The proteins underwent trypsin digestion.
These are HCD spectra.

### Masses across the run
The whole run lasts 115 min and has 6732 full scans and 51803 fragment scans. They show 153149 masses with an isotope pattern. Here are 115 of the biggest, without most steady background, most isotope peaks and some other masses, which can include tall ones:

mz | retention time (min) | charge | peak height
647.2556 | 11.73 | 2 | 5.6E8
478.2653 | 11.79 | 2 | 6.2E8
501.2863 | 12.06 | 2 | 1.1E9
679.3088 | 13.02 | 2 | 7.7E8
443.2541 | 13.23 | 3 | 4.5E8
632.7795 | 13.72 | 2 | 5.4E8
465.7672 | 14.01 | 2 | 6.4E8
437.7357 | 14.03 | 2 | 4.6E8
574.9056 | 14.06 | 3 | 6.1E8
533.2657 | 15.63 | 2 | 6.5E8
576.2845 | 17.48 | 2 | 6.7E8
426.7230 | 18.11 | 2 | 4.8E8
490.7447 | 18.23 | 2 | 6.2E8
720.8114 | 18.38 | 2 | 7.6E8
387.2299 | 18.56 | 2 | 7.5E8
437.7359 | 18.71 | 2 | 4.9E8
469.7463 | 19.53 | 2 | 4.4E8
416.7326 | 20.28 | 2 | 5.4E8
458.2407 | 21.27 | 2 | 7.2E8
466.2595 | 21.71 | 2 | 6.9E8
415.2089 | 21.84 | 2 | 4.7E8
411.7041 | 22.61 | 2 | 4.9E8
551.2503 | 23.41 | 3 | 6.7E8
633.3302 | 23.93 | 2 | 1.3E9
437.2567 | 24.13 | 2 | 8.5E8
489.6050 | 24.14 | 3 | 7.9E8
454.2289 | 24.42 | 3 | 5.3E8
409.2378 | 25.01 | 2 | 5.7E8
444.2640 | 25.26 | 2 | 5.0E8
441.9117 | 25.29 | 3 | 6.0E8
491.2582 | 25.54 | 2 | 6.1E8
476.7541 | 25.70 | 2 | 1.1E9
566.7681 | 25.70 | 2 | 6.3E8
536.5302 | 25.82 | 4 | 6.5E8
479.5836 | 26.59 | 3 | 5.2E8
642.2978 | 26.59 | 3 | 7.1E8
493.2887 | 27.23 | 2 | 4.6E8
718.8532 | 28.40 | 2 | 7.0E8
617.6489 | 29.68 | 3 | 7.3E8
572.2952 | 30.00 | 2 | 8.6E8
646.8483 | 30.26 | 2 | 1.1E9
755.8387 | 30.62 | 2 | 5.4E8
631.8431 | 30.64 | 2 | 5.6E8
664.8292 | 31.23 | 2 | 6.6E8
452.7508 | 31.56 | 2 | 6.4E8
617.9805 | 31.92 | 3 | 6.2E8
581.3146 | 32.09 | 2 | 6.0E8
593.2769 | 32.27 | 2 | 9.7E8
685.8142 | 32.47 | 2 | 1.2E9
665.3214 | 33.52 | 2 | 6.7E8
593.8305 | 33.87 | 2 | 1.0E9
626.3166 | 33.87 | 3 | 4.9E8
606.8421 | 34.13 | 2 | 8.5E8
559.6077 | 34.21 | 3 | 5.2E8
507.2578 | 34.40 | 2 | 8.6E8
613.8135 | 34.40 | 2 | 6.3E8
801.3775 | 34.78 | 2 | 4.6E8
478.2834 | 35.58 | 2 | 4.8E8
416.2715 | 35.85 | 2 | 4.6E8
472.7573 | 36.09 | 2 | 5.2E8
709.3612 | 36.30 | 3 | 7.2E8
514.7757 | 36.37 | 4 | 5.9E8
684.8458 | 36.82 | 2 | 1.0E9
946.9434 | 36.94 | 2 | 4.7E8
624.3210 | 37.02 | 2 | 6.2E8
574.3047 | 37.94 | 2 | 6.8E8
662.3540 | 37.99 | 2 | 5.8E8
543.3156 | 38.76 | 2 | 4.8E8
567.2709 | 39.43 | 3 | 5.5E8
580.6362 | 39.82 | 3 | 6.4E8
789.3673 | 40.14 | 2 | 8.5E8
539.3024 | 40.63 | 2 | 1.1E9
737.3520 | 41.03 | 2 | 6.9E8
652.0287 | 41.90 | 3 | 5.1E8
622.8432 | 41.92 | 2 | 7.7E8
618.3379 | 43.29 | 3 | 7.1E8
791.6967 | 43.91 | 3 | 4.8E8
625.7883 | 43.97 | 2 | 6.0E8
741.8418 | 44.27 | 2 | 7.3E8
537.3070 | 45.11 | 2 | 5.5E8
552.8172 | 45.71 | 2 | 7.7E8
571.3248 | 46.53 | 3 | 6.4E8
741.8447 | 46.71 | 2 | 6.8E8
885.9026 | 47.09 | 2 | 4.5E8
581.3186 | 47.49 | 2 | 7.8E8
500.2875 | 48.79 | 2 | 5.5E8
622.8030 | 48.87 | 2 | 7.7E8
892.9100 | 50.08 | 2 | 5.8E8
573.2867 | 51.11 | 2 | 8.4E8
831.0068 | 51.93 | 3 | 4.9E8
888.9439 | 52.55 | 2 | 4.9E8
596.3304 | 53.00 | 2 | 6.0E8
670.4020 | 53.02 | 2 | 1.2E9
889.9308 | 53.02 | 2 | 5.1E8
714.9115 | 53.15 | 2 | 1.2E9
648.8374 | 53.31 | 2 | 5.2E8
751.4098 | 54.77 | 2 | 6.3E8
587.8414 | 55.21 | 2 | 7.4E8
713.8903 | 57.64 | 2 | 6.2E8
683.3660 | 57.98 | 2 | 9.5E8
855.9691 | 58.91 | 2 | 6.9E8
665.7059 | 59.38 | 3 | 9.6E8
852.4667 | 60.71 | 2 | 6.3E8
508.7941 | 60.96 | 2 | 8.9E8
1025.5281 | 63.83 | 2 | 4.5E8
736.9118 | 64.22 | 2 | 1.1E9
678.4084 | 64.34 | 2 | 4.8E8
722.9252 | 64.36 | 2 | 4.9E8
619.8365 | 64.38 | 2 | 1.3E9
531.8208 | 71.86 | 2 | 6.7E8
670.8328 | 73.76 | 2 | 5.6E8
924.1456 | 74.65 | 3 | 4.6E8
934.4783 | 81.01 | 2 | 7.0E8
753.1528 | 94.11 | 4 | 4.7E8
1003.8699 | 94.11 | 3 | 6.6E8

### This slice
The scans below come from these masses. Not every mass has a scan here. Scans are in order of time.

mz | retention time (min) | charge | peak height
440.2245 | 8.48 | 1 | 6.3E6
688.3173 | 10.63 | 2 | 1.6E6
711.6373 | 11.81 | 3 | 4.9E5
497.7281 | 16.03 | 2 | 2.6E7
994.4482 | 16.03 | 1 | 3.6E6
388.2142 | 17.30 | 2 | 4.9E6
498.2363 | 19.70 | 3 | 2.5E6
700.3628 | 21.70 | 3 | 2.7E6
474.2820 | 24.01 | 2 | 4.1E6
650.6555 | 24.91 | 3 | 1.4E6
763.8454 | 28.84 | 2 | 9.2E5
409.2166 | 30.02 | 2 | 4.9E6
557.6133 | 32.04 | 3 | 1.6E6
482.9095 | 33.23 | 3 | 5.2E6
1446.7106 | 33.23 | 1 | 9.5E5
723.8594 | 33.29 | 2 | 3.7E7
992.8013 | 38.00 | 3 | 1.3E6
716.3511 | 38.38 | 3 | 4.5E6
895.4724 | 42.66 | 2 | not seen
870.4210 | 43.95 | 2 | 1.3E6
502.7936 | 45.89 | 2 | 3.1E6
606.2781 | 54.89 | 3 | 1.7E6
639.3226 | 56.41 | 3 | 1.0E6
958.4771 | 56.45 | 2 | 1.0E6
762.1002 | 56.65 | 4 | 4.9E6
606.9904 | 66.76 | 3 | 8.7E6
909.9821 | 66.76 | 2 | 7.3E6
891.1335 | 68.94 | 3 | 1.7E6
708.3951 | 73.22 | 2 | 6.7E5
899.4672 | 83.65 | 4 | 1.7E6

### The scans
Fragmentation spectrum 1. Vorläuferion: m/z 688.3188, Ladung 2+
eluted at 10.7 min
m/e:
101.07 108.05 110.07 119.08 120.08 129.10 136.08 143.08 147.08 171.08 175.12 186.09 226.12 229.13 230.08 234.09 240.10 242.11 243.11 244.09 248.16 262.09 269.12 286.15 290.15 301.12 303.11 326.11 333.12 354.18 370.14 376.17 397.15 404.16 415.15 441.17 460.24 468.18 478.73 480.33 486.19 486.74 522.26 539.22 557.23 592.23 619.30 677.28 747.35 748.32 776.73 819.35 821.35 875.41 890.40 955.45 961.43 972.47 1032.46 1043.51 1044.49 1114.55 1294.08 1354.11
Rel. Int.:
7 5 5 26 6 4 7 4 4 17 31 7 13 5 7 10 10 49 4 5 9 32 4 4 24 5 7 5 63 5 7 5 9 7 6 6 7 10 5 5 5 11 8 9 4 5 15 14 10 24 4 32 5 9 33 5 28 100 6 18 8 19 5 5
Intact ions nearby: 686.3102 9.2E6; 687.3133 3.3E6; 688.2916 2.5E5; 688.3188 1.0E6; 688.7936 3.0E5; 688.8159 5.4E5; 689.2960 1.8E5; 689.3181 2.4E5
Ranking: {"TC[Carbamidomethyl]AAPQQGQMQR": 0.99}
Annotated peaks: y8 (972.47) | b3 (333.12) | b2 (262.09) | y1 (175.12) | y10 (1114.55) | y9 (1043.51) | y5 (619.30) | int PQ (226.12) | y8²⁺ (486.74) | a2 (234.09) | y6 (747.35) | y7 (875.41) | y9²⁺ (522.26) | int C[Carbamidomethyl]AA (303.11) | b4 (404.16) | Q immonium (101.07) | int QG (186.09) | a4 (376.17) | y8-NH3 (955.45) | int PQQ (354.18) | y2-NH3 (286.15) | int AA (143.08)

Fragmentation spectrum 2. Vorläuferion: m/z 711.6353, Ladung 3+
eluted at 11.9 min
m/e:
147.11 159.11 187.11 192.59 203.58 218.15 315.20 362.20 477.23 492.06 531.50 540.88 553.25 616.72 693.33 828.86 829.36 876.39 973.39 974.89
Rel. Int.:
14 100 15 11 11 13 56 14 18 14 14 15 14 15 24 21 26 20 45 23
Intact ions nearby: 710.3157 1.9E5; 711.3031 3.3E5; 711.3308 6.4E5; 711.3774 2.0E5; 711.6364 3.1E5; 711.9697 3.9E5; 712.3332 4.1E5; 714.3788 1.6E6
Ranking: {"SVC[Carbamidomethyl]ETC[Carbamidomethyl]DDRHEGFSHPAK as its M+1 isotope": 0.90}
Annotated peaks: a2 (159.11) | y3 (315.20) | y16²⁺ (973.39) | y14²⁺ isotope (829.36) | y14²⁺ (828.86) | b2 (187.11) | y1 (147.11) | y2 (218.15)

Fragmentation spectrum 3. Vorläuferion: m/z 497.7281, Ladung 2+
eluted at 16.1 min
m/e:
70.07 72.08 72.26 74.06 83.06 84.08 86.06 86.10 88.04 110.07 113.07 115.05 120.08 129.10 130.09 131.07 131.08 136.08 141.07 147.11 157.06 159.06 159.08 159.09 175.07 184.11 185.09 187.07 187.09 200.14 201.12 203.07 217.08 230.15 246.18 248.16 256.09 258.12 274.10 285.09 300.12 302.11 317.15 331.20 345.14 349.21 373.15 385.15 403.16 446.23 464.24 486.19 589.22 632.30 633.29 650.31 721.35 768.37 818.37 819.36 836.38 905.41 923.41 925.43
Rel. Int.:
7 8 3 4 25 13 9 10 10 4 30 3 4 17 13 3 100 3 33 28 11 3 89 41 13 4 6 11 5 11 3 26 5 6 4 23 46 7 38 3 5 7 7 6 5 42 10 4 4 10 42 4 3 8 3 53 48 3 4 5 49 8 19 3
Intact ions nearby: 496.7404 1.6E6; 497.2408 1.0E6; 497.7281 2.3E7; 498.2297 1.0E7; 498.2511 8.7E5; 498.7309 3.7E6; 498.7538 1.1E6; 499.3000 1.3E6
Ranking: {"ASDAWDTTK": 0.99}
Annotated peaks: a2 (131.08) | b2 (159.08) | y5 (650.31) | y7 (836.38) | y6 (721.35) | b3-H2O (256.09) | y4 (464.24) | y3 (349.21) | W immonium (159.09) | b3 (274.10) | b2-H2O (141.07) | y1 (147.11) | int SD (203.07) | y2 (248.16) | y8 (923.41) | y1-H2O (129.10) | y1-NH3 (130.09) | int SD-CO (175.07) | K-NH3 immonium (84.08) | int DA (187.07) | y4-H2O (446.23) | D immonium (88.04) | int DAW (373.15) | y8-H2O (905.41) | y5-H2O (632.30) | int WD (302.11) | y5-NH3²⁺ (317.15) | int AW (258.12) | y3-H2O (331.20) | y2-H2O (230.15) | int DT (217.08) | b4 (345.14) | y7-H2O (818.37) | int WDT (403.16) | int WDT-H2O (385.15) | T immonium (74.06) | y5-NH3 (633.29)

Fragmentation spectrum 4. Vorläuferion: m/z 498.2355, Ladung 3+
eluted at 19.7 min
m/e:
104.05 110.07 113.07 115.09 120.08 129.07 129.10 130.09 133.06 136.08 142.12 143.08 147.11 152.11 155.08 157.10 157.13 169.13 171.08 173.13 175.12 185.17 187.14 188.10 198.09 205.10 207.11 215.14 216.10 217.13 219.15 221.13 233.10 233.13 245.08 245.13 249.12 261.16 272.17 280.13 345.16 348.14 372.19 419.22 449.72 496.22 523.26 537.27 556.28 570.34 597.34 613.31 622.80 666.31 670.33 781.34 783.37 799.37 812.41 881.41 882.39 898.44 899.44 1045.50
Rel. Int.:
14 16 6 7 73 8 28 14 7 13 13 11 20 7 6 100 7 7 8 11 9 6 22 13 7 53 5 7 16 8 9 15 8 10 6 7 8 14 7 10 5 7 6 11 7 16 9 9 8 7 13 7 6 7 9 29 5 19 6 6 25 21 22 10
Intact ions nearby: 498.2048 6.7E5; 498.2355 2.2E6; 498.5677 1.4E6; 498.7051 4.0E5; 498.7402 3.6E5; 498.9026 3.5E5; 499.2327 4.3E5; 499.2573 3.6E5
Ranking: {"TMNTFVENHTNGK": 0.99}
Annotated peaks: F immonium (120.08) | a2 (205.10) | y1-H2O (129.10) | y8 isotope (899.44) | y8 (898.44) | y1 (147.11) | y7 (799.37) | H immonium (110.07) | y1-NH3 (130.09) | M immonium (104.05) | y4 (419.22) | y9 (1045.50) | y9²⁺ (523.26) | y6 (670.33) | b2 (233.10) | y5 (556.28) | y8²⁺ (449.72) | y8-NH3 (881.41)

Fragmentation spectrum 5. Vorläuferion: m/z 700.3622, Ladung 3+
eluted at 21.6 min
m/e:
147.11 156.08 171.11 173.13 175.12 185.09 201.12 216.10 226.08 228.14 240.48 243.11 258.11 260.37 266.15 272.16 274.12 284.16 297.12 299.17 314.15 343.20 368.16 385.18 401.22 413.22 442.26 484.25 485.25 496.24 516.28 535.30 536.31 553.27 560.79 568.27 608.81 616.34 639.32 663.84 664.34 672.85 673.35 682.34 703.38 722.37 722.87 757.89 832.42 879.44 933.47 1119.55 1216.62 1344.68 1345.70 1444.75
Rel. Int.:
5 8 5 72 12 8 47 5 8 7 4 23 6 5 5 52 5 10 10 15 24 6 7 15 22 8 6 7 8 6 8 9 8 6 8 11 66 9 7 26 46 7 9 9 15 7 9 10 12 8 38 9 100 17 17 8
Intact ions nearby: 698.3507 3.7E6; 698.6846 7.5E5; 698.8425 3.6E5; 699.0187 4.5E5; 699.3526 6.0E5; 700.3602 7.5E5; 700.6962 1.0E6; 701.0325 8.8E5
Ranking: {"SLAANQAVQPSVTESSKPER": 0.99}
Annotated peaks: y11 (1216.62) | a2 (173.13) | y11²⁺ (608.81) | b3 (272.16) | b2 (201.12) | y12-NH3²⁺ (664.34) | y8 (933.47) | y12-H2O²⁺ (663.84) | int ANQ (314.15) | int NQ (243.11) | y3 (401.22) | y12 (1344.68) | int AANQ (385.18) | int QAV (299.17) | y6 (703.38) | y7 (832.42) | y1 (175.12) | y14²⁺ (757.89) | int PSV (284.16) | y12²⁺ isotope (673.35) | y5 (616.34) | y13²⁺ isotope (722.87) | int NQAV (413.22) | int PS (185.09) | y13²⁺ (722.37) | y12²⁺ (672.85) | int VQ (228.14) | b7-NH3 (639.32) | b4 (343.20) | int PSV-H2O (266.15) | int AV (171.11)

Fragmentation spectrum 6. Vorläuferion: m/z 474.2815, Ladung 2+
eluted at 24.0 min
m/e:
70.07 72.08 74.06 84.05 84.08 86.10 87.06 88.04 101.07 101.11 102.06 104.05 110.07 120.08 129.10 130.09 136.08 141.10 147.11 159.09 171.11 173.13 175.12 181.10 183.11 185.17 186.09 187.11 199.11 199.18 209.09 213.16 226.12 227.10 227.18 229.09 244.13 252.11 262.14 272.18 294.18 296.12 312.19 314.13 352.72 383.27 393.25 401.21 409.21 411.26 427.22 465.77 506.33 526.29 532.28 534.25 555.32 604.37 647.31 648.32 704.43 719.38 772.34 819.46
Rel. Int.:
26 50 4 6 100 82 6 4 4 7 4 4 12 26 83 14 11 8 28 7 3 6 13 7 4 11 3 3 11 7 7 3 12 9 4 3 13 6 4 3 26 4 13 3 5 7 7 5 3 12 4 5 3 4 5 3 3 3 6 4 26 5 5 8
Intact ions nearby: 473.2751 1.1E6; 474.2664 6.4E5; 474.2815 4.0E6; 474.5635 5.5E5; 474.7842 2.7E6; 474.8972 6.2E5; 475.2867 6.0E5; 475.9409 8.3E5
Ranking: {"KDPTLVFK": 0.99}
Annotated peaks: K-NH3 immonium (84.08) | y1-H2O (129.10) | L/I immonium (86.10) | V immonium (72.08) | y1 (147.11) | P immonium (70.07) | y6 (704.43) | y2 (294.18) | F immonium (120.08) | y1-NH3 (130.09) | int PTL (312.19) | b2 (244.13) | b2-H2O (226.12) | int PTLV (411.26) | int PT (199.11) | int LV-CO (185.17) | b2-NH3 (227.10) | y7 (819.46) | a1 (101.11) | int PT-H2O (181.10) | y3 (393.25) | prec-NH3²⁺ (465.77) | y6²⁺ (352.72) | D immonium (88.04) | T immonium (74.06) | int DPTL (427.22) | int DPT-H2O (296.12) | int DPT (314.13) | y4 (506.33) | int PT-CO (171.11) | b5 (555.32) | int LV (213.16)

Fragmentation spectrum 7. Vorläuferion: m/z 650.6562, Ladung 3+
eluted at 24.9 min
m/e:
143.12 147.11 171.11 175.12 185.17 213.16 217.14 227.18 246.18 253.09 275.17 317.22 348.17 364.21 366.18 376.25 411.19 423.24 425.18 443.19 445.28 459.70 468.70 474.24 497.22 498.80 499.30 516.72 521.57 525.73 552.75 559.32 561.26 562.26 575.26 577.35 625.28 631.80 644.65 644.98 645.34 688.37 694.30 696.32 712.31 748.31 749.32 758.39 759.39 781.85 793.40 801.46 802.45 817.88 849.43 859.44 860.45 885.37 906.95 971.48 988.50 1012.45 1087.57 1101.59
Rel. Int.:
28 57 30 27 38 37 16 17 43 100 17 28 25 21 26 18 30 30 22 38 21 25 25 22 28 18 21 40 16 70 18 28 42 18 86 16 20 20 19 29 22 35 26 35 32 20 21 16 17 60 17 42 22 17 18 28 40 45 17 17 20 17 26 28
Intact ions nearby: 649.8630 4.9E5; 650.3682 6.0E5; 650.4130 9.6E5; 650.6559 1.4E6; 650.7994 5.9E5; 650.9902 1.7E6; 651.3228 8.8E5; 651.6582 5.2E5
Ranking: {"HDLMQSHSNVIENGAAVK": 0.99}
Annotated peaks: b2 (253.09) | b10²⁺ (575.26) | b9²⁺ (525.73) | b14²⁺ (781.85) | y1 (147.11) | y2 (246.18) | y8 (801.46) | b9-H2O²⁺ (516.72) | int VI-CO (185.17) | int VI (213.16) | y7 (688.37) | b12²⁺ (696.32) | b6 (712.31) | int AV (171.11) | prec-NH3³⁺ (644.98) | int AV-CO (143.12) | b4 (497.22) | y6 (559.32) | y3 (317.22) | y11 (1101.59) | b3 (366.18) | b6-H2O (694.30) | b8-H2O²⁺ (459.70) | b8²⁺ (468.70) | b3-H2O (348.17) | b7²⁺ (425.18) | y5 (445.28) | b5 (625.28) | b11²⁺ (631.80) | prec-H2O³⁺ (644.65) | y16²⁺ (849.43) | y17²⁺ (906.95)

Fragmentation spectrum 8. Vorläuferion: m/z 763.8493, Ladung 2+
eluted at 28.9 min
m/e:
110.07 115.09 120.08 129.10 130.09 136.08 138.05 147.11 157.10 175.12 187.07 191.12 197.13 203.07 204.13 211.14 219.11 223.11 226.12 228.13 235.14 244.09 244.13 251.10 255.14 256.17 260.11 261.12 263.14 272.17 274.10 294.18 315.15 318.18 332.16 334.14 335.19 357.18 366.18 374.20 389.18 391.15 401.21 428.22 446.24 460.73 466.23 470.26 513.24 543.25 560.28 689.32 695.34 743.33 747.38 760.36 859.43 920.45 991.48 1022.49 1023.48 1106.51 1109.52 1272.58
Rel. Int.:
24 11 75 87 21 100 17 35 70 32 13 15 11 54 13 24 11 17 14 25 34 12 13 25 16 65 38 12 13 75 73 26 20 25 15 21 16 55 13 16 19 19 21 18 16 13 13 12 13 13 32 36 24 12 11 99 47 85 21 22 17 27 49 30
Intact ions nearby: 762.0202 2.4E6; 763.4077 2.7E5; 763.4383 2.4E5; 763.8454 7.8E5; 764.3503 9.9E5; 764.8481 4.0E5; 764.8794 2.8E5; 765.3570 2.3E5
Ranking: {"SDAFDAPQGTAMSTK": 0.90}
Annotated peaks: y1-H2O (129.10) | y9 (920.45) | F immonium (120.08) | b3 (274.10) | b2 (203.07) | y1 (147.11) | y11 (1106.51) | y7 (695.34) | int DAF (334.14) | y1-NH3 (130.09) | y10 (991.48) | y3 (335.19) | y9²⁺ (460.73) | y4 (466.23)
Probable second peptide in the scan: GVVYSYVAENQNGK, 2+, precursor 764.38. Ions: b2 (157.10) | y2 (204.13) | b3 (256.17) | y3 (318.18) | y4 (446.24) | y5 (560.28) | y6 (689.32) | y7 (760.36) | y8 (859.43) | y9 (1022.49) | y10 (1109.52) | y11 (1272.58)

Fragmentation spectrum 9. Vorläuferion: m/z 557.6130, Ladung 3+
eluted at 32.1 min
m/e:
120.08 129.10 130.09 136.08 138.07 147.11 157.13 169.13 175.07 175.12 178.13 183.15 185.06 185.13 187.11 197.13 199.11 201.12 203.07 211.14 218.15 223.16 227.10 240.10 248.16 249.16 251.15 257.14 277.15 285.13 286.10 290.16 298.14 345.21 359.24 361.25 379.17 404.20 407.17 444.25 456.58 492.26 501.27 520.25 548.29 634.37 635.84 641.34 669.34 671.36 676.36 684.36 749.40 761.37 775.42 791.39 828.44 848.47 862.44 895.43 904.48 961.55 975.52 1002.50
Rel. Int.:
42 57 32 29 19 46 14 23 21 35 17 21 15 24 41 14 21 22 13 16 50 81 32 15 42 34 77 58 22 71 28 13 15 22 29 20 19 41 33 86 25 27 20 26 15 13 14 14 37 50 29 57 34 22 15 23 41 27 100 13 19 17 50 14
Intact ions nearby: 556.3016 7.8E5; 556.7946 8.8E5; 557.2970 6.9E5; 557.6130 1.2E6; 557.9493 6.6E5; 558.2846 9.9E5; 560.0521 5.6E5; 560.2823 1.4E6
Ranking: {"DSTPDGHIVDSSVITK": 0.99}
Annotated peaks: y13²⁺ (684.36) | y1-H2O (129.10) | y1 (147.11) | y2 (248.16) | y7 (749.40) | y1-NH3 (130.09) | b3-H2O (286.10) | y8 (848.47) | y13³⁺ (456.58) | a2 (175.07) | y3 (361.25) | y9 (961.55) | b2-H2O (185.06) | y12²⁺ (635.84) | y6 (634.37) | b2 (203.07)
Probable second peptide in the scan: HFGVDIPEAK, 2+, precursor 556.80. Ions: y2 (218.15) | b2 (285.13) | y4 (444.25) | b6 (669.34) | y8 (828.44) | b8 (895.43) | y9 (975.52)

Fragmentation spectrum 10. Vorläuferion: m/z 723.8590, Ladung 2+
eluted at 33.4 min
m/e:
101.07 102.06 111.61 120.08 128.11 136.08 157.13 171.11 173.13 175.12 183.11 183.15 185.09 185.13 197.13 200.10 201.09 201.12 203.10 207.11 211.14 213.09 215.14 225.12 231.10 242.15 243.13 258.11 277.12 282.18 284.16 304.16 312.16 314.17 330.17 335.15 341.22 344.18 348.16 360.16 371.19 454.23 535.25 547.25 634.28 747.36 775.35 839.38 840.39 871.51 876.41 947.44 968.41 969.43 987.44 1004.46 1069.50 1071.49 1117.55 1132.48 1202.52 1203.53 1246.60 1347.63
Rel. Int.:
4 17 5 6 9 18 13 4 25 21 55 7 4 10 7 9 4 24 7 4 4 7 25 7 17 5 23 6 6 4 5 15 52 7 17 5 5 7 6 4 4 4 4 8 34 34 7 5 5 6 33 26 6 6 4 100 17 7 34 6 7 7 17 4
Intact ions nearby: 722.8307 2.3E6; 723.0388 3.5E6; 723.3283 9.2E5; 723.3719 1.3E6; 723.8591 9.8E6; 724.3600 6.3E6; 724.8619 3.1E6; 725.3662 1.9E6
Ranking: {"VTELGAELSNEER": 0.99}
Annotated peaks: y9 (1004.46) | b2-H2O (183.11) | b3-H2O (312.16) | y6 (747.36) | y10 (1117.55) | y5 (634.28) | y7 (876.41) | y8 (947.44) | a2 (173.13) | int EL-CO (215.14) | b2 (201.12) | int EL (243.13) | y1 (175.12) | E immonium (102.06) | b3 (330.17) | y11 (1246.60) | int TE (231.10) | y2 (304.16) | y4 (547.25) | int TE-H2O (213.09) | int EL-H2O (225.12) | int TEL (344.18) | int AEL (314.17) | int TE-CO (203.10) | int GAE (258.11) | int LGA (242.15) | y12 (1347.63) | int LG (171.11) | int ELGA (371.19) | int AE (201.09) | y9-NH3 (987.44)

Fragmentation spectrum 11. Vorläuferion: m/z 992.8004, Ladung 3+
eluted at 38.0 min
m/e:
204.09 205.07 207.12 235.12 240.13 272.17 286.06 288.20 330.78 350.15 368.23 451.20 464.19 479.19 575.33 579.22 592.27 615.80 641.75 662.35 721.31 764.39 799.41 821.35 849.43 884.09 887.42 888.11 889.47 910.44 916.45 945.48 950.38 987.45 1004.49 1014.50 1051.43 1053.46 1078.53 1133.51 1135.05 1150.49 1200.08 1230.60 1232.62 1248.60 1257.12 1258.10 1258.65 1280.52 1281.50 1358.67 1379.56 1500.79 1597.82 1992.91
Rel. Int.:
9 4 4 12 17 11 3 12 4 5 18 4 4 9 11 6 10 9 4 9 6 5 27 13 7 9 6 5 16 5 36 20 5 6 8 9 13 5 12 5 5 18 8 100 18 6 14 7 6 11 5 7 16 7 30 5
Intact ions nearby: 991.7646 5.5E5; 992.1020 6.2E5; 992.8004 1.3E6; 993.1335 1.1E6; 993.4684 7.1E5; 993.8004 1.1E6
Ranking: {"NDPHDEIESENVPAAKPEDNISASELR": 0.99}
Annotated peaks: y11 (1230.60) | y15 (1597.82) | y15²⁺ (799.41) | int PAAK (368.23) | int PAA (240.13) | b12 (1379.56) | y8 (889.47) | y23²⁺ (1257.12) | b7 (821.35) | y2 (288.20) | y20²⁺ (1078.53) | int PH (235.12) | b11 (1280.52) | int PHDEI (592.27) | int PHDE (479.19) | y24³⁺ (884.09) | y11²⁺ (615.80) | y6 (662.35) | y9 (1004.49) | y12 (1358.67) | y14 (1500.79) | y23-NH3²⁺ (1248.60) | b5 (579.22) | y9-NH3 (987.45) | b8 (950.38) | y21²⁺ (1135.05) | int DPH (350.15) | b4 (464.19) | int PH-CO (207.12)

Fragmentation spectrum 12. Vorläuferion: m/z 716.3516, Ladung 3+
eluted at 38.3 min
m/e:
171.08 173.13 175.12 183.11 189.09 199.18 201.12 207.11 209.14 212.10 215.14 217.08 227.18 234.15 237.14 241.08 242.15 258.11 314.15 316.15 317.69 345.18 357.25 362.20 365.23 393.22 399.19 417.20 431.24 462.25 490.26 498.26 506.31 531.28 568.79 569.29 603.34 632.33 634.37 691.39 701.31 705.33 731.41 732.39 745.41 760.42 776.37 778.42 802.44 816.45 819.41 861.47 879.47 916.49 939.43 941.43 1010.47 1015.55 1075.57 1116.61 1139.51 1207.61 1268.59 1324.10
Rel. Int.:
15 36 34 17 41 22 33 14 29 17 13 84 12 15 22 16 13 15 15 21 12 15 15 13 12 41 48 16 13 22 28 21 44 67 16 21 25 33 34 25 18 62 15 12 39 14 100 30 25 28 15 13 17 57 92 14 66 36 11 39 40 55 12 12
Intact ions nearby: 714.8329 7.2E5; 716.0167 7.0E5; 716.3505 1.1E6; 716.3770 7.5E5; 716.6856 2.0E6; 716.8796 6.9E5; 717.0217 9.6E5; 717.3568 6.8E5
Ranking: {"ISEAADNIEEGTTAITPSAEK": 0.90}
Annotated peaks: y5 (531.28) | y7 (745.41) | a2 (173.13) | b2 (201.12) | y6 (632.33) | y8 (816.45) | b7 (701.31) | b2-H2O (183.11) | y4-NH3 (417.20) | y11 (1075.57)
Probable second peptide in the scan: SEVTVNAQLQQSK, 2+, precursor 716.38. Ions: b2 (217.08) | y2 (234.15) | b3 (316.15) | y3 (362.20) | y4 (490.26) | y5 (603.34) | y6 (731.41) | y7 (802.44) | y8 (916.49) | y10 (1116.61)

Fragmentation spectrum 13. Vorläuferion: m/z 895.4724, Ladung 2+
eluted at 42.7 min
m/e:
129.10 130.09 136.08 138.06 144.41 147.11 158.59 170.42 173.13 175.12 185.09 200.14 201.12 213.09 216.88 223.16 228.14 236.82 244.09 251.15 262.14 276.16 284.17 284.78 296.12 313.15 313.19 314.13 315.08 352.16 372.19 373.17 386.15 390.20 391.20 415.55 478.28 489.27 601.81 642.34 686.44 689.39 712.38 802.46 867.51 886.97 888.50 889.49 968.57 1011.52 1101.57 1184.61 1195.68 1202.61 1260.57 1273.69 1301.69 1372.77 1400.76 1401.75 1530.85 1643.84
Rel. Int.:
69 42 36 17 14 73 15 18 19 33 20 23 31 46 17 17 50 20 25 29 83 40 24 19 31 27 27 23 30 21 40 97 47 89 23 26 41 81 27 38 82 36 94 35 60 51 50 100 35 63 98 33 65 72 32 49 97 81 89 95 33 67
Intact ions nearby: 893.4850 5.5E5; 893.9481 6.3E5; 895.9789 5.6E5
Ranking: {"[Gln->pyro-Glu]-QLPRPQVSPDTVVQDK": 0.90}
Annotated peaks: b8 (889.49) | b10 (1101.57) | b12 (1301.69) | y3-NH3 (373.17) | b13 isotope (1401.75) | b13 (1400.76) | y3 (390.20) | y2 (262.14) | y4 (489.27) | a13 (1372.77) | y1 (147.11) | b11 (1202.61) | y1-H2O (129.10) | b15 (1643.84) | prec-NH3²⁺ (886.97) | int QV (228.14) | a12 (1273.69) | int PD (213.09) | y1-NH3 (130.09) | b4 (478.28) | y3-H2O (372.19) | b12-H2O²⁺ (642.34) | y6 (689.39) | b7 (802.46) | b11-H2O (1184.61) | int TV (201.12) | int PDT-H2O (296.12) | b11²⁺ (601.81) | int QD (244.09) | int QV-CO (200.14) | int PDT (314.13) | int SP (185.09) | int TV-CO (173.13)

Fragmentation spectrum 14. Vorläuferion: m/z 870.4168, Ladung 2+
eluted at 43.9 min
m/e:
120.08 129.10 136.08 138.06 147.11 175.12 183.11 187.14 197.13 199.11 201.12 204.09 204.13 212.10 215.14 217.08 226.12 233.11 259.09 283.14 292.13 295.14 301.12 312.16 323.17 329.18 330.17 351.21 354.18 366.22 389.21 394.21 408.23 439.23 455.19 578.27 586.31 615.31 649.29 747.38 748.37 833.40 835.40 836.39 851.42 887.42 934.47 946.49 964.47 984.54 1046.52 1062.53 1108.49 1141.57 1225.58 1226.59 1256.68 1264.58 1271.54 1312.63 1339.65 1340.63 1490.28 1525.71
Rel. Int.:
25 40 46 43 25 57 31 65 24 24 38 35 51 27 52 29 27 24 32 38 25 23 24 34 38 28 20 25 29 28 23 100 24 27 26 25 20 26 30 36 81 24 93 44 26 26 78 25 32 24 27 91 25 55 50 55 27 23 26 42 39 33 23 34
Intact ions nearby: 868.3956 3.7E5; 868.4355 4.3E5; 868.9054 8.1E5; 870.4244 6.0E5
Ranking: {"ITDANYQVSVMEVDR": 0.99}
Annotated peaks: y7 (835.40) | y9 (1062.53) | y6 (748.37) | y8 (934.47) | a2 (187.14) | y1 (175.12) | y10 isotope (1226.59) | b2 (215.14) | y10 (1225.58) | Y immonium (136.08) | y11 (1339.65) | b3-H2O (312.16) | y13 (1525.71) | y5 (649.29) | b8-H2O (887.42) | int DAN (301.12) | b2-H2O (197.13) | y3 (389.21) | b3 (330.17)

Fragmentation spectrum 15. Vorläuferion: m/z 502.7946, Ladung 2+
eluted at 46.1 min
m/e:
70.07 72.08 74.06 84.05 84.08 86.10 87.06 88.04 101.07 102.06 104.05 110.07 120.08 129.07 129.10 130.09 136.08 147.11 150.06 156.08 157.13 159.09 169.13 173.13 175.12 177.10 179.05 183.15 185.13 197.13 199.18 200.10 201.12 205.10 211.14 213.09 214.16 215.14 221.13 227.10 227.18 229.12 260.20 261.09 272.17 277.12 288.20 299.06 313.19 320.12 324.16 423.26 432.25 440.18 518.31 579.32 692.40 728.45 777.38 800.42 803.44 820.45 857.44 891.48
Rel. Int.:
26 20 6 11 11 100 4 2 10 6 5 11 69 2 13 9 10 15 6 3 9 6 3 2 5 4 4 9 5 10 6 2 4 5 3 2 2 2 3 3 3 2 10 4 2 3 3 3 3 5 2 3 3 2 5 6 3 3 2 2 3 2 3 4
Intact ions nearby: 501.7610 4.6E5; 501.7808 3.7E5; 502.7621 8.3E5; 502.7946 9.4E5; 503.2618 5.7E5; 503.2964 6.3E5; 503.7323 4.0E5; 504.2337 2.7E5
Ranking: {"IAQIFGDLK": 0.99}
Annotated peaks: L/I immonium (86.10) | F immonium (120.08) | y1 (147.11) | y1-H2O (129.10) | Q-NH3 immonium (84.05) | K-NH3 immonium (84.08) | y2 (260.20) | Q immonium (101.07) | y1-NH3 (130.09) | a2 (157.13) | y5 (579.32) | int FG (205.10) | b2 (185.13) | int FGD (320.12) | int FG-CO (177.10) | int DL-CO (201.12) | y8 (891.48) | b3 (313.19) | y6 (692.40) | y4 (432.25) | y7-NH3 (803.44) | int AQ (200.10) | D immonium (88.04) | y7 (820.45) | int DL (229.12)

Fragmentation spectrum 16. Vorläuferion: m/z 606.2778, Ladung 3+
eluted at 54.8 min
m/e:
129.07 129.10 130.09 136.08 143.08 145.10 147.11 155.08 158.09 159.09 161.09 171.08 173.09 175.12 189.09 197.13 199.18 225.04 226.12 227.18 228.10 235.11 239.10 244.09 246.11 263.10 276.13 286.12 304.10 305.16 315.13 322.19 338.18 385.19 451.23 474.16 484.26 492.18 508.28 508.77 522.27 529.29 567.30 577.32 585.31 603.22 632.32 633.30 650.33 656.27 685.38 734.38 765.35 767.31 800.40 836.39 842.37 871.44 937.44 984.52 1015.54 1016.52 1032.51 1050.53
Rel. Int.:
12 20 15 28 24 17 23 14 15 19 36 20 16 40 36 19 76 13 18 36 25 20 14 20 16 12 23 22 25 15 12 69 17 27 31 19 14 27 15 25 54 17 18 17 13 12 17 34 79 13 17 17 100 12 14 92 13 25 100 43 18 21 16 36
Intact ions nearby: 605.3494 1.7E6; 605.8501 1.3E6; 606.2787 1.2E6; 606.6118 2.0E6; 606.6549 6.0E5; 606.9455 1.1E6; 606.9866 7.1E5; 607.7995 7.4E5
Ranking: {"STGMDFQLTADQAEFR": 0.99}
Annotated peaks: y6 (765.35) | y8 (937.44) | y7 (836.39) | y5 (650.33) | y2 (322.19) | y4 (522.27) | y1 (175.12) | a2 (161.09) | b2 (189.09) | y9 (1050.53) | y5-NH3 (633.30) | y3 (451.23) | b5 (492.18) | b3-H2O (228.10) | int GMD (304.10) | int FQ (276.13) | int DQ (244.09) | int DF-CO (235.11) | b2-H2O (171.08) | b5-H2O (474.16) | y3²⁺ (226.12) | y5-H2O (632.32) | int TA-CO (145.10) | int TA (173.09) | y9-H2O (1032.51) | b3 (246.11) | y1-NH3 (158.09) | y2-NH3 (305.16) | int TA-H2O (155.08) | int DF (263.10) | int ADQ (315.13)

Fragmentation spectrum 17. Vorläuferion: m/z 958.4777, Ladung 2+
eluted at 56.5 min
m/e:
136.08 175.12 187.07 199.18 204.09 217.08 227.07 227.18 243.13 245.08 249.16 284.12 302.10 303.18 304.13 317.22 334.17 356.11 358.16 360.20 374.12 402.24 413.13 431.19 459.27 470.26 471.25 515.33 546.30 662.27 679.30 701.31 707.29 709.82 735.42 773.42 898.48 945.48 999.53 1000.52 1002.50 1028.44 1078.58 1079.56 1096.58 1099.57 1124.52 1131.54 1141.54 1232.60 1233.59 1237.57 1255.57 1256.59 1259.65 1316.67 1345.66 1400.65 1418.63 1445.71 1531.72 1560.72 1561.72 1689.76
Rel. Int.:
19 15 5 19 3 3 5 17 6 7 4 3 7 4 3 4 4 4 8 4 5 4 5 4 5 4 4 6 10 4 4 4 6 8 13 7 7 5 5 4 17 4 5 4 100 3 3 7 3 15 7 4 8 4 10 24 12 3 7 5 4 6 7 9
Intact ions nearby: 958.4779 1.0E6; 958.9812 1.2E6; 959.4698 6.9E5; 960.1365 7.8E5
Ranking: {"LLEDEGYPTYGYLVQR": 0.99}
Annotated peaks: y9 (1096.58) | y11 (1316.67) | Y immonium (136.08) | a2 (199.18) | b2 (227.18) | y1 (175.12) | y6 (735.42) | y10 (1259.65) | y14 (1689.76) | int LED (358.16) | int ED (245.08) | int DEG (302.10) | y7 (898.48) | y13 isotope (1561.72) | int LE (243.13) | y13 (1560.72) | y4 (515.33) | y8 (999.53) | y9-H2O (1078.58) | y12 (1445.71) | int EG (187.07) | int EDE (374.12) | int ED-H2O (227.07) | b4 (471.25) | int EDE-H2O (356.11) | int GYL (334.17) | y3 (402.24) | y2 (303.18) | y9-NH3 (1079.56) | int ED-CO (217.08)

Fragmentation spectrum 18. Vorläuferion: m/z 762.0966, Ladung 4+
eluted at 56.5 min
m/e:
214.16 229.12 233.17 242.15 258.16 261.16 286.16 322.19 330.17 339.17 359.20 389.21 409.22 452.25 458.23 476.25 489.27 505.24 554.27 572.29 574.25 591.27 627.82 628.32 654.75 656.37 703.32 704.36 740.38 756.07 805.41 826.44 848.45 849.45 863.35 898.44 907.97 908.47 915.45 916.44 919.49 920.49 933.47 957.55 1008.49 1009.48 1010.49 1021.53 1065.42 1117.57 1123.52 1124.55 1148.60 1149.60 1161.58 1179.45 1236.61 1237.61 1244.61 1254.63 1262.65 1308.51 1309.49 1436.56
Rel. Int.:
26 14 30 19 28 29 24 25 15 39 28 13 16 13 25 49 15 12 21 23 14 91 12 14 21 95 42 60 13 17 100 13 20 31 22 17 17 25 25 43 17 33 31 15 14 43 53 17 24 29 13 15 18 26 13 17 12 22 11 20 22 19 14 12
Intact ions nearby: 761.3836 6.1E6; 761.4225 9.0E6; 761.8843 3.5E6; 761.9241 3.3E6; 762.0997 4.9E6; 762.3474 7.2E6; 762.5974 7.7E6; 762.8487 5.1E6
Ranking: {"AIHSYMC[Carbamidomethyl]SDNEQFSITDIQTLDSNQK": 0.99}
Annotated peaks: y7 (805.41) | y5 (591.27) | y6 (704.36) | y4 (476.25) | y8-NH3 (916.44) | b6 (703.32) | y8 (933.47) | int IQ-CO (214.16) | y8-H2O (915.45) | y8-H2O²⁺ (458.23) | b3 (322.19) | b9 (1065.42) | b5 (572.29) | b7 (863.35) | b5-H2O (554.27) | b11²⁺ (654.75) | int IQ (242.15) | b11 (1308.51) | b10 (1179.45) | b4 (409.22) | int ITD (330.17) | int DI (229.12) | y5-NH3 (574.25) | y3 (389.21) | y10 (1161.58) | b12 (1436.56) | y11-H2O (1244.61)

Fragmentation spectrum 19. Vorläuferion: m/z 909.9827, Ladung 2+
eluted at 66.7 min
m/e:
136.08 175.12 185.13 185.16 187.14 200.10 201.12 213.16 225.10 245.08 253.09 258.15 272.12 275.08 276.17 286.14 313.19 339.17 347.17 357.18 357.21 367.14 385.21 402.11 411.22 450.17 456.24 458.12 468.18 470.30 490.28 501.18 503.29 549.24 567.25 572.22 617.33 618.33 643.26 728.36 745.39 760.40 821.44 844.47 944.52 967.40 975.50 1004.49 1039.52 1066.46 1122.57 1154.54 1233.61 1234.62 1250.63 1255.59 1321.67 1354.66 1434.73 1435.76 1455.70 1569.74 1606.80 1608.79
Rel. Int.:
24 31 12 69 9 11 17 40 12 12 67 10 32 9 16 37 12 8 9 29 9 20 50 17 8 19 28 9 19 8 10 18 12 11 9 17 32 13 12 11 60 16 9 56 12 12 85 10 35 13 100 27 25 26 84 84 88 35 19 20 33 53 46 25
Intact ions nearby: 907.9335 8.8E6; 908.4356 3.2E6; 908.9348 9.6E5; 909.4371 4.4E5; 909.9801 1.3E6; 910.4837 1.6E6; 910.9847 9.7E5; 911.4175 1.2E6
Ranking: {"IVGDLAQFMVQNNLTR": 0.99}
Annotated peaks: y9 (1122.57) | y11 (1321.67) | b9 (975.50) | y10 (1250.63) | a2 (185.16) | y6 (745.39) | b8 (844.47) | b4 (385.21) | y14 (1606.80) | b2 (213.16) | int GDL (286.14) | int VGD (272.12) | y5 (617.33) | y1 (175.12) | int GDLA (357.18) | y10-NH3 isotope (1234.62) | y10-NH3 (1233.61) | y2 (276.17) | int LAQ (313.19) | int LA (185.13) | y4 (503.29) | int AQ (200.10) | y6-NH3 (728.36) | a4 (357.21) | int AQF (347.17)

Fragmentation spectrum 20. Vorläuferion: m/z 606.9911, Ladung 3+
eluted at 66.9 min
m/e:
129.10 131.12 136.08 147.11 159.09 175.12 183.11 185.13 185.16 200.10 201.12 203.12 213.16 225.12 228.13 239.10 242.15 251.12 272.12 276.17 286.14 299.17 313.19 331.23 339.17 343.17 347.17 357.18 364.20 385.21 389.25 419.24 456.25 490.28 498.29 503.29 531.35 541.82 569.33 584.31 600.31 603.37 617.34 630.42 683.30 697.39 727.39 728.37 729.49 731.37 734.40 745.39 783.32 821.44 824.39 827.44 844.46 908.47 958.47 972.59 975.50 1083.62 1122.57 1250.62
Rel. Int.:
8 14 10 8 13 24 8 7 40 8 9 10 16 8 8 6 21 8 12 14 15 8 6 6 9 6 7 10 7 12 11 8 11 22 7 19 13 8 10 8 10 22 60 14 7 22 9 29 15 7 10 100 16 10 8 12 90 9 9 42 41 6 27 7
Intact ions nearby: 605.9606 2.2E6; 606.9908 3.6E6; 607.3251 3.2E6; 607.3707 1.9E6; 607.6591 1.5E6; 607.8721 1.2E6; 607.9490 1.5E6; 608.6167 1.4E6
The same neutral mass as scan 19, in a different charge state and at about the same time. Shared peaks include that scan's b8, b9, y1, y2, y4, y5, y6 and y9.
Ranking: {"IVGDLAQFMVQNNLTR": 0.99}
Annotated peaks: y6 (745.39) | b8 (844.46) | y5 (617.34) | b9 (975.50) | a2 (185.16) | y6-NH3 (728.37) | y9 (1122.57) | y1 (175.12) | b7 (697.39) | y4 (503.29) | b2 (213.16) | int GDL (286.14) | y2 (276.17) | b8-NH3 (827.44) | b4 (385.21) | int VGD (272.12) | y3 (389.25) | int GDLA (357.18) | b6 (569.33) | y5-NH3 (600.31) | y6-H2O (727.39) | b9-NH3 (958.47) | int AQ (200.10) | int VQ (228.13) | y6-H2O²⁺ (364.20) | int AQF (347.17) | int LA (185.13) | b5 (498.29) | int LAQ (313.19)
Probable second peptide in the scan: IQGWVVSLLAK, 2+, precursor 607.37. Ions: y1 (147.11) | b2 (242.15) | b3 (299.17) | y3 (331.23) | y5 (531.35) | y6 (630.42) | y7 (729.49) | y9 (972.59)

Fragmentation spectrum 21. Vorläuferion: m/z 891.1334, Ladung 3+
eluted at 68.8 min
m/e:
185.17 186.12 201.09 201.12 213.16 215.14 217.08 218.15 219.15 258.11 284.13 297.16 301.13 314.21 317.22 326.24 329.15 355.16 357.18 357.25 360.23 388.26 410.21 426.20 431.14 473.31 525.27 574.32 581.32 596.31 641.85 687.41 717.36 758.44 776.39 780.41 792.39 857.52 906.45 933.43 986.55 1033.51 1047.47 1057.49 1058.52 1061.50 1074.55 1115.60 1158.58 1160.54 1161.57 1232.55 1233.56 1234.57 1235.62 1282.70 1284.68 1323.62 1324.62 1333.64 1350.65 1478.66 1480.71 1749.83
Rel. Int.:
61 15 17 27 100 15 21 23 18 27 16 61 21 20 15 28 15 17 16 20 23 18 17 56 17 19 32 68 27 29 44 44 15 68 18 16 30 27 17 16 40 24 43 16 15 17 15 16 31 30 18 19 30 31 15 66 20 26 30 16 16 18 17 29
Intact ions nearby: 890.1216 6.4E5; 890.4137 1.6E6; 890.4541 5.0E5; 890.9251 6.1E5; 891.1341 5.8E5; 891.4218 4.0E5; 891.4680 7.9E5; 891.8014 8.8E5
Ranking: {"LVLFSAC[Carbamidomethyl]NQLDGAPAQEVAIGEAVAK": 0.99}
Annotated peaks: b2 (213.16) | y6 (574.32) | y8 (758.44) | y13 (1282.70) | a2 (185.17) | int PAQ (297.16) | int PAQE (426.20) | y7 (687.41) | y13²⁺ (641.85) | y10 (986.55) | int PAQEV (525.27) | int PAQEVA (596.31) | b3 (326.24) | int GEA (258.11) | y9 (857.52) | y2-NH3 (201.12) | b9 (1033.51) | int VLF (360.23) | y2 (218.15) | b4 (473.31) | y4 (388.26) | int QLD (357.18) | y3 (317.22) | int AQE (329.15)

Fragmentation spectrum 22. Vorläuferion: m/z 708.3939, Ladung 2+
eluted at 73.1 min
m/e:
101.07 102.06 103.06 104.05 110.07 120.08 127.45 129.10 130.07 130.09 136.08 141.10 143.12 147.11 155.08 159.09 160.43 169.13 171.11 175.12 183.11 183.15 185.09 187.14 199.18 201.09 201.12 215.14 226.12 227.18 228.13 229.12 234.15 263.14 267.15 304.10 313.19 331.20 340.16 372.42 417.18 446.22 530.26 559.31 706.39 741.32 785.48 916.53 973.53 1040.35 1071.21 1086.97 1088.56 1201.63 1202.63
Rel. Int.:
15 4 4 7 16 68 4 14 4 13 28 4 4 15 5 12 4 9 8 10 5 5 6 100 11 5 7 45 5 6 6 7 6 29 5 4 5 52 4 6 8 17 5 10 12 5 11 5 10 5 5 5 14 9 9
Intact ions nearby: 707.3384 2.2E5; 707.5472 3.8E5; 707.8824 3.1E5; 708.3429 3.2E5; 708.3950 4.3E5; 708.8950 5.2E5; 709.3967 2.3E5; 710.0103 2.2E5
Ranking: {"TLLDGMLILDPSK": 0.99}
Annotated peaks: a2 (187.14) | y3 (331.20) | b2 (215.14) | y4 (446.22) | y1 (147.11) | y1-H2O (129.10) | y10 (1088.56) | y1-NH3 (130.09) | int LL-CO (199.18) | y7 (785.48) | y9 (973.53) | y5 (559.31) | y11 isotope (1202.63) | y11 (1201.63) | int LDGM (417.18) | int LD-CO (201.12) | M immonium (104.05) | int LD (229.12) | y2 (234.15) | int LL (227.18) | int PS (185.09) | y8 (916.53) | y3-H2O (313.19) | int DGM (304.10)

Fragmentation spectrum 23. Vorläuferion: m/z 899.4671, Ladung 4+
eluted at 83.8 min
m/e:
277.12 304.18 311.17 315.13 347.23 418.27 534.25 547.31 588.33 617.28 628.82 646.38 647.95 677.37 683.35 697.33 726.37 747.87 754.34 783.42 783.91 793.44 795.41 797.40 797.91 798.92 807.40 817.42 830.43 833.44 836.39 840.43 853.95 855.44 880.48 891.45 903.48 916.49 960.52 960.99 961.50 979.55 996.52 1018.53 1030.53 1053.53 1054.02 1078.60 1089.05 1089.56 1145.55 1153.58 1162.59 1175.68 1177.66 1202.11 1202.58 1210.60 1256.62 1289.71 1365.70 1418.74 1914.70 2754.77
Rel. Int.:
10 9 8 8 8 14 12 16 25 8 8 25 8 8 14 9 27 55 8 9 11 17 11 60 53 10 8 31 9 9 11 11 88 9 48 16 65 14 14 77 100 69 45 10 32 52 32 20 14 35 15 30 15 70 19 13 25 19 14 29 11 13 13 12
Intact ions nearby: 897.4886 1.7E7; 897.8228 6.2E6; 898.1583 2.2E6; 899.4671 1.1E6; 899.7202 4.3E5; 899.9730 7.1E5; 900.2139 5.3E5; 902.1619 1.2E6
Ranking: {"FRPSTVEVNPTHEVLVDANAENPVVSFVEALSK": 0.99}
Annotated peaks: b17²⁺ isotope (961.50) | b15²⁺ (853.95) | b17²⁺ (960.99) | y11 (1175.68) | y9 (979.55) | b16²⁺ (903.48) | b14²⁺ (797.40) | b13²⁺ (747.87) | b19²⁺ (1053.53) | y8 (880.48) | b18²⁺ (996.52) | b20²⁺ isotope (1089.56) | b9 (1030.53) | b7 (817.42) | b21²⁺ (1153.58) | y12 (1289.71) | b20³⁺ (726.37) | y6 (646.38) | y11²⁺ (588.33) | y10 (1078.60) | b22²⁺ (1210.60) | y7 (793.44) | y5 (547.31) | b8 (916.49) | b12²⁺ (683.35) | b20²⁺ (1089.05) | y4 (418.27) | y13 (1418.74) | b22-NH3²⁺ (1202.11) | b12 (1365.70) | b2 (304.18) | b22³⁺ (807.40) | int VNP (311.17) | int NAE (315.13) | y3 (347.23)

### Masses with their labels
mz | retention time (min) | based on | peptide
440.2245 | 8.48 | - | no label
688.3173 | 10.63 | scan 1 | TC[Carbamidomethyl]AAPQQGQMQR
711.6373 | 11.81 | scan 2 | SVC[Carbamidomethyl]ETC[Carbamidomethyl]DDRHEGFSHPAK as its M+1 isotope
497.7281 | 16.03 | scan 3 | ASDAWDTTK
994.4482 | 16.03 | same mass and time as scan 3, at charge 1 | ASDAWDTTK
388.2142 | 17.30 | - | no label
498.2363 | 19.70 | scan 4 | TMNTFVENHTNGK
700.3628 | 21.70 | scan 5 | SLAANQAVQPSVTESSKPER
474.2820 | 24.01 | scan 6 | KDPTLVFK
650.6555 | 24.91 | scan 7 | HDLMQSHSNVIENGAAVK
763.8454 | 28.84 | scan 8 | SDAFDAPQGTAMSTK
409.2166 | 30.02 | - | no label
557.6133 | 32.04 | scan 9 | DSTPDGHIVDSSVITK
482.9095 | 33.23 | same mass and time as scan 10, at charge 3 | VTELGAELSNEER
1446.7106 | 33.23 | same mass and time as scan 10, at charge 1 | VTELGAELSNEER
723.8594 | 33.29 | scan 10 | VTELGAELSNEER
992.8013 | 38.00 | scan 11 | NDPHDEIESENVPAAKPEDNISASELR
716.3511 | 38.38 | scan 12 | ISEAADNIEEGTTAITPSAEK
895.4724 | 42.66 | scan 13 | [Gln->pyro-Glu]-QLPRPQVSPDTVVQDK
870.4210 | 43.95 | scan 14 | ITDANYQVSVMEVDR
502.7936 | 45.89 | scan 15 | IAQIFGDLK
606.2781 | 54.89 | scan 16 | STGMDFQLTADQAEFR
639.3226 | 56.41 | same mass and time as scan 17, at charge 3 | LLEDEGYPTYGYLVQR
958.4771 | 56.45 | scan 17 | LLEDEGYPTYGYLVQR
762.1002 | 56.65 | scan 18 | AIHSYMC[Carbamidomethyl]SDNEQFSITDIQTLDSNQK
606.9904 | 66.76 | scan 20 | IVGDLAQFMVQNNLTR
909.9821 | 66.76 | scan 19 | IVGDLAQFMVQNNLTR
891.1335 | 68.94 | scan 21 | LVLFSAC[Carbamidomethyl]NQLDGAPAQEVAIGEAVAK
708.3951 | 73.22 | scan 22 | TLLDGMLILDPSK
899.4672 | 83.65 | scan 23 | FRPSTVEVNPTHEVLVDANAENPVVSFVEALSK